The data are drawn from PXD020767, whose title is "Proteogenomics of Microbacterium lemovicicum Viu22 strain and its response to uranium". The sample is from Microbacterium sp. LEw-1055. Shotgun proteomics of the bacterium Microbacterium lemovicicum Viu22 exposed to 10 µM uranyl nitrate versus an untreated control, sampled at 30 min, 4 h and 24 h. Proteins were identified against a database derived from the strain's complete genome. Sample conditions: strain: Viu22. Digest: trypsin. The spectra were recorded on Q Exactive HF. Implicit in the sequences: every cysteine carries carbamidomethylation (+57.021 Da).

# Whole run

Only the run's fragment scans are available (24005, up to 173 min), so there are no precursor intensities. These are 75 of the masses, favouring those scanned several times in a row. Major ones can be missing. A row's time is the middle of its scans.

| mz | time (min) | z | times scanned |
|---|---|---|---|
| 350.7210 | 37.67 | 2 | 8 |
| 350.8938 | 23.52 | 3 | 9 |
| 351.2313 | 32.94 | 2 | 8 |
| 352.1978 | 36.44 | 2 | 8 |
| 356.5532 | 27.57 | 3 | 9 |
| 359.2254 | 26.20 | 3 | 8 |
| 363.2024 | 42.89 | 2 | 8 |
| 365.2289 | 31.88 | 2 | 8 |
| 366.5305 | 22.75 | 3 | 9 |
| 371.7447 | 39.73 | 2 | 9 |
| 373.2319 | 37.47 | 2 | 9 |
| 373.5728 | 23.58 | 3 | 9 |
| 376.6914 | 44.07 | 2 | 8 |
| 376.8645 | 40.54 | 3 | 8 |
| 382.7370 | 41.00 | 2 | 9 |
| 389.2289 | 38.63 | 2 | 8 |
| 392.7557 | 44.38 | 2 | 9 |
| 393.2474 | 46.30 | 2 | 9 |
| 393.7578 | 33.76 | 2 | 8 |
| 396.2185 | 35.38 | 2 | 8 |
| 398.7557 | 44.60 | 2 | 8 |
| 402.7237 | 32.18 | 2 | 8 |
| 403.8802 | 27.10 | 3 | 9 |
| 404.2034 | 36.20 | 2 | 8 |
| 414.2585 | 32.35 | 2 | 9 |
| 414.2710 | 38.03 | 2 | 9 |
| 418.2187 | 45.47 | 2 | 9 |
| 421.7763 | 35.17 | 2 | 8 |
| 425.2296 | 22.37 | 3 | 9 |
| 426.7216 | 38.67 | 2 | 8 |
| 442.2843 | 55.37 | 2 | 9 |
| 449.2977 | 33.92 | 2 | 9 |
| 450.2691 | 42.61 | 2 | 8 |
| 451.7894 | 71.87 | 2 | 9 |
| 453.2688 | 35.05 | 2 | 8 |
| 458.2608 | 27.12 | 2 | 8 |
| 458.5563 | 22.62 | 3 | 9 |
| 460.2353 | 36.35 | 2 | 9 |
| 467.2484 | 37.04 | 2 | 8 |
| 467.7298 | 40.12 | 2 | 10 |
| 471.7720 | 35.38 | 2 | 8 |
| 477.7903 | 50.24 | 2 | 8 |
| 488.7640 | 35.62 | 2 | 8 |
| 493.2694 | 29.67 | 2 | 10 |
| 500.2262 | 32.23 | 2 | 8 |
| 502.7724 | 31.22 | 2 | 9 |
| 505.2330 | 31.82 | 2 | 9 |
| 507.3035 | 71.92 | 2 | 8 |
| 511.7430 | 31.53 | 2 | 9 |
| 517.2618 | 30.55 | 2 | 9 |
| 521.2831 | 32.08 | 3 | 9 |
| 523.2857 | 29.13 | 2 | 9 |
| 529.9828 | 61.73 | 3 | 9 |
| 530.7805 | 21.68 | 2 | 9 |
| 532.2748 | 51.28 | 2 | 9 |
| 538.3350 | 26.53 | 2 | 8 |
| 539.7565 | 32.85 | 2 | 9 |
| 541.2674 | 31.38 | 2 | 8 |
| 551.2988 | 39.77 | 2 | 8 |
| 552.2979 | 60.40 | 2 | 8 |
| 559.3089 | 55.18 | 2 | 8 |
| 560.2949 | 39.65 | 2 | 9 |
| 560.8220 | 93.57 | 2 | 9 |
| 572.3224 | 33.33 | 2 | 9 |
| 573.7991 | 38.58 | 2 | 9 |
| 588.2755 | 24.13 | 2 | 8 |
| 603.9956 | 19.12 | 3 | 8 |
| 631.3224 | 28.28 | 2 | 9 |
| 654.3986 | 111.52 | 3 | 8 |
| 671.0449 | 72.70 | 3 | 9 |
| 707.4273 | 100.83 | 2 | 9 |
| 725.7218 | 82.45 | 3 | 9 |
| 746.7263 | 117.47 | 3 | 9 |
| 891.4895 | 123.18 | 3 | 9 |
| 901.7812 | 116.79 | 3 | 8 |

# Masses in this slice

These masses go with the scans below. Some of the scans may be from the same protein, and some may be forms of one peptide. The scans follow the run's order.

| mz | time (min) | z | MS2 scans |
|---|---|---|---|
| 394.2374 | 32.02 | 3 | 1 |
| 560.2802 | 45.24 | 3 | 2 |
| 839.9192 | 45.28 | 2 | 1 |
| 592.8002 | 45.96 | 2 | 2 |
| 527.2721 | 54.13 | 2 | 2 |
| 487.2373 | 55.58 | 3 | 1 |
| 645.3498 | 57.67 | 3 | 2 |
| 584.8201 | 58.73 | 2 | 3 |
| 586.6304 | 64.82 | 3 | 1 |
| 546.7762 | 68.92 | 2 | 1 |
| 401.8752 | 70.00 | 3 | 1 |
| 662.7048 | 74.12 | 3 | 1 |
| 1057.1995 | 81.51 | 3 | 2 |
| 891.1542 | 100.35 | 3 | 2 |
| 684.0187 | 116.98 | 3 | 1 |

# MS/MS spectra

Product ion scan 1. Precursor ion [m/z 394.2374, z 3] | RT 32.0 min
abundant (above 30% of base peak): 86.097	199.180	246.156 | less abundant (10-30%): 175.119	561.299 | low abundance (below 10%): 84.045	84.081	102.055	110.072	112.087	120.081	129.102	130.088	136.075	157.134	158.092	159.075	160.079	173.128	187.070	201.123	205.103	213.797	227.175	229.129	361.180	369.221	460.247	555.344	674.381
Assignments: none made
Top hit: unassigned

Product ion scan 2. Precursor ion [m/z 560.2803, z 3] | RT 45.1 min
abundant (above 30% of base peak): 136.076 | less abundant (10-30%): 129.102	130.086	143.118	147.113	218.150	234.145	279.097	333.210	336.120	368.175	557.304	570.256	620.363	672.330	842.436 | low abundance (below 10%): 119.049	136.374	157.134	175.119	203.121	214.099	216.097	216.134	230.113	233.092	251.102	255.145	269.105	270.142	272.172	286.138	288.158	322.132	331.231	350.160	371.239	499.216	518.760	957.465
Assignments:
129.102: y1-H2O
130.086: y1-NH3
136.076: imm. Y
147.113: y1
203.121: a2
216.097: int. QS
216.134: y2-H2O
230.113: int. TQ
234.145: y2
269.105: int. HM
288.158: int. SSI
333.210: y3
350.160: b3-H2O
368.175: b3
499.216: b4
570.256: b5
620.363: y6
Top hit: MVHMAPYTQSSIVSK
Posterior probability: 99%
Probable co-eluting peptide: YDGIDGEVPR, charge 2, m/z 560.77; its peaks: y1 175.119, y2 272.172, b2 279.097, b3 336.120, y3 371.239, y5 557.304, y6 672.330, y8 842.436, y9 957.465

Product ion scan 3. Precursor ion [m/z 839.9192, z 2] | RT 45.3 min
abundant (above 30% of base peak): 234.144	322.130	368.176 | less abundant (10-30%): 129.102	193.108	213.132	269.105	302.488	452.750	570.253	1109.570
The same neutral mass as scan 2, in a different charge state and at about the same time. The peaks in common include scan 2's b3, b5 and y2.
Assignments:
129.102: y1-H2O
234.144: y2
269.105: int. HM
368.176: b3
570.253: b5
1109.570: y10
Top hit: MVHMAPYTQSSIVSK
Posterior probability: 60%
Alternatives: anything else (prob. 40%)

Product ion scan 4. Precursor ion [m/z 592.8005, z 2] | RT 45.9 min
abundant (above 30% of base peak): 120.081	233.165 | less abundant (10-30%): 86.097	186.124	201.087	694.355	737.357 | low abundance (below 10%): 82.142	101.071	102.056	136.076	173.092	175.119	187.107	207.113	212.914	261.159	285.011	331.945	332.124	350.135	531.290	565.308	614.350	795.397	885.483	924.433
Assignments:
86.097: imm. L/I
102.056: y1-H2O
120.081: imm. F
136.076: imm. Y
233.165: a2
261.159: b2
531.290: y5
694.355: y6
795.397: y7
924.433: y8
Top hit: FLETYGRPTT
Posterior probability: 90%

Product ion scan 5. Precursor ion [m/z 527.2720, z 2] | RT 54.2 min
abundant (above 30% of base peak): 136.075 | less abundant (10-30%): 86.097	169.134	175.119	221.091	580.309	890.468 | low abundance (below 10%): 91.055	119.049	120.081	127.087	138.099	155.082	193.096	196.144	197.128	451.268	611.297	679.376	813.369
Assignments:
86.097: imm. L/I
127.087: int. GP-CO
136.075: imm. Y
155.082: int. GP
169.134: int. PV-CO
175.119: y1
193.096: a2
197.128: int. PV
221.091: b2
451.268: y3
580.309: y4
679.376: y5
890.468: y8
Top hit: YGGPVEYLR
Posterior probability: 99%

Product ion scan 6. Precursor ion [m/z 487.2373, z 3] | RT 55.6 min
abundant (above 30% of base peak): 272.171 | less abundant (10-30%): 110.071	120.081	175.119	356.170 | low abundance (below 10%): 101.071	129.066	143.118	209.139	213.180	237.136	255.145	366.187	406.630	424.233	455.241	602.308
Assignments:
101.071: int. GA-CO
110.071: imm. H
120.081: imm. F
129.066: int. GA
175.119: y1
209.139: int. HV-CO
237.136: int. HV
255.145: y2-NH3
272.171: y2
356.170: b3
455.241: b4
602.308: b5
Top hit: FAHVFLDGADDPR
Posterior probability: 90%

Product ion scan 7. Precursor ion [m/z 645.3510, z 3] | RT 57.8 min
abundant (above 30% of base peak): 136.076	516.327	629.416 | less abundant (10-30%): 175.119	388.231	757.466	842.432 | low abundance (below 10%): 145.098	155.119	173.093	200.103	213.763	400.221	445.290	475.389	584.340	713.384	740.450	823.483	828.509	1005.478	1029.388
Assignments:
136.076: imm. Y
145.098: int. TA-CO
173.093: int. TA
200.103: int. AQ
400.221: b4
445.290: y4
516.327: y5
584.340: b6
629.416: y6
713.384: b7
740.450: y7-NH3
757.466: y7
828.509: y8
842.432: b8
1005.478: b9
Top hit: KAEAALEEYTAQLAAARK
Posterior probability: 99%

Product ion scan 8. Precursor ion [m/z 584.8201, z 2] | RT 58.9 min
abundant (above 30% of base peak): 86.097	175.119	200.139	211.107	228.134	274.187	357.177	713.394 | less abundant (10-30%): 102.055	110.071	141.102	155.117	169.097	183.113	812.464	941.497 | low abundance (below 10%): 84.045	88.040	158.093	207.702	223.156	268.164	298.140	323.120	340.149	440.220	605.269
Assignments:
84.045: imm. E-H2O
86.097: imm. L/I
88.040: imm. D
102.055: imm. E
158.093: y1-NH3
175.119: y1
200.139: a2
211.107: b2-NH3
228.134: b2
274.187: y2
340.149: b3-NH3
357.177: b3
713.394: y6
812.464: y7
941.497: y8
Top hit: NLEVPINDVR
Posterior probability: 99%

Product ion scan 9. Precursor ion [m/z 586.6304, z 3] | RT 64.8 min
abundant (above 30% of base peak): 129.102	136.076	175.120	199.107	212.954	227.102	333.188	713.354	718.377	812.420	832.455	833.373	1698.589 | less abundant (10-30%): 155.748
Assignments:
175.120: y1
333.188: y3
713.354: b6
812.420: b7
833.373: y8
Top hit: RGLEEQVIEAANDASR
Posterior probability: 90%

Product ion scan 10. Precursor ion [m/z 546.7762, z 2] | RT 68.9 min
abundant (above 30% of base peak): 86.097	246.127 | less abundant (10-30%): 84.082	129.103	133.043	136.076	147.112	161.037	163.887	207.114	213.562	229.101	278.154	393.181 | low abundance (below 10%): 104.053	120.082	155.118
Assignments:
84.082: imm. K-NH3
86.097: imm. L/I
104.053: imm. M
129.103: y1-H2O
133.043: a1
147.112: y1
246.127: a2
278.154: y2
393.181: y3
Top hit: CIELAIDMK
Posterior probability: 90%
Protein: 3-dehydroquinate synthase (aroB, A0A147F259, Microbacterium testaceum)

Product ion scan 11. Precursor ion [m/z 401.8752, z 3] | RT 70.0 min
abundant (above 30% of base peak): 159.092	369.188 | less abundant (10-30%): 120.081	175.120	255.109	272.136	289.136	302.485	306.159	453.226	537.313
Assignments:
120.081: imm. F
159.092: imm. W
175.120: y1
255.109: b2-NH3
272.136: b2
289.136: y2-NH3
306.159: y2
369.188: b3
453.226: y3
Top hit: DRPPVWFMR
Posterior probability: 99%

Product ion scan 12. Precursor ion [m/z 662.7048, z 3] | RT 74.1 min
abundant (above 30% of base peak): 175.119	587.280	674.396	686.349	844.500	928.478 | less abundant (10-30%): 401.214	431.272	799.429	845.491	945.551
Assignments:
175.119: y1
431.272: y4
587.280: b5
674.396: y7
686.349: b6
799.429: b7
844.500: y9
928.478: b8
945.551: y10
Top hit: SRVDEVIELTGIGSVAGKR
Posterior probability: 99%

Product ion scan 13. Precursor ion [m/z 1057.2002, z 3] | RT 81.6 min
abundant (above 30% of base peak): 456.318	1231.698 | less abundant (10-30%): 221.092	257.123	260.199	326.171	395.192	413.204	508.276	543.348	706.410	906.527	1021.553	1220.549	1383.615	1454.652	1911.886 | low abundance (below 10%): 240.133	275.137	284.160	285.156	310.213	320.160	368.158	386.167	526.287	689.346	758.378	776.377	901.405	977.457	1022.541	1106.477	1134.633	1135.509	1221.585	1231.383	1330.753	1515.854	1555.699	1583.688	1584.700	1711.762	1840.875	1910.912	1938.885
Assignments:
221.092: b2
257.123: int. AGQ
260.199: y2
284.160: int. SPV
285.156: int. GQV
310.213: int. VPI
320.160: b3
326.171: int. PID
386.167: int. EAGQ
413.204: int. PIDS
456.318: y4
526.287: int. PIDSI
543.348: y5
689.346: int. PIDSIY
706.410: y6
906.527: y8
1021.553: y9
1134.633: y10
1220.549: b11
1231.698: y11
1330.753: y12
1383.615: b12
1454.652: b13
1515.854: y14
1555.699: a14
1583.688: b14
1584.700: b14 isotope
1711.762: b16
1938.885: b18
Top hit: GYVSATQNRNEYAEAGQVPIDSIYSPVLK
Posterior probability: 99%

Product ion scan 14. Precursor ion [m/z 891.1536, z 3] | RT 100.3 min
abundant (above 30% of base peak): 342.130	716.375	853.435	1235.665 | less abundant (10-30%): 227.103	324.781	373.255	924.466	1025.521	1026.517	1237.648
Assignments:
227.103: int. PE
342.130: int. PED
373.255: y3
716.375: y6
853.435: y7
924.466: y8
1025.521: y9
1026.517: y9 isotope
1235.665: y11
Top hit: ALPEDVKQTIDLLPLTAHPMDVVR
Posterior probability: 90%

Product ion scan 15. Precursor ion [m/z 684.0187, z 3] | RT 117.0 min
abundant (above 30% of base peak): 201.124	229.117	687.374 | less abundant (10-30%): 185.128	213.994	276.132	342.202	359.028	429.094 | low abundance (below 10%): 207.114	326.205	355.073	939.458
Assignments:
185.128: int. LA
201.124: a2
229.117: b2
276.132: int. FQ
342.202: b3
687.374: y6
939.458: y8
Top hit: DILAYFFQIHDPSTLNR
Posterior probability: 90%

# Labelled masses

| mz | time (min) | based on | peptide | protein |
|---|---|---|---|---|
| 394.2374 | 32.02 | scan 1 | unknown | - |
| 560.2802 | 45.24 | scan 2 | MVHMAPYTQSSIVSK | - |
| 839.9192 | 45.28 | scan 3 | MVHMAPYTQSSIVSK (uncertain) | - |
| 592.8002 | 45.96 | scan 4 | FLETYGRPTT | - |
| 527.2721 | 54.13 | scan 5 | YGGPVEYLR | - |
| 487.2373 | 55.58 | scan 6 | FAHVFLDGADDPR | - |
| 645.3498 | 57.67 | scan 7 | KAEAALEEYTAQLAAARK | - |
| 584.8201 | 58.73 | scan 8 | NLEVPINDVR | - |
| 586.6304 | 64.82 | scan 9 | RGLEEQVIEAANDASR | - |
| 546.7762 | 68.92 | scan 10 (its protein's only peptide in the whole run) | CIELAIDMK | aroB (rests on one peptide) |
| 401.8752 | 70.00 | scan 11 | DRPPVWFMR | - |
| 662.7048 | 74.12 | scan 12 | SRVDEVIELTGIGSVAGKR | - |
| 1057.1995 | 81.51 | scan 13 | GYVSATQNRNEYAEAGQVPIDSIYSPVLK | - |
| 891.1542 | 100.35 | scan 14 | ALPEDVKQTIDLLPLTAHPMDVVR | - |
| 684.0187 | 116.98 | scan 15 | DILAYFFQIHDPSTLNR | - |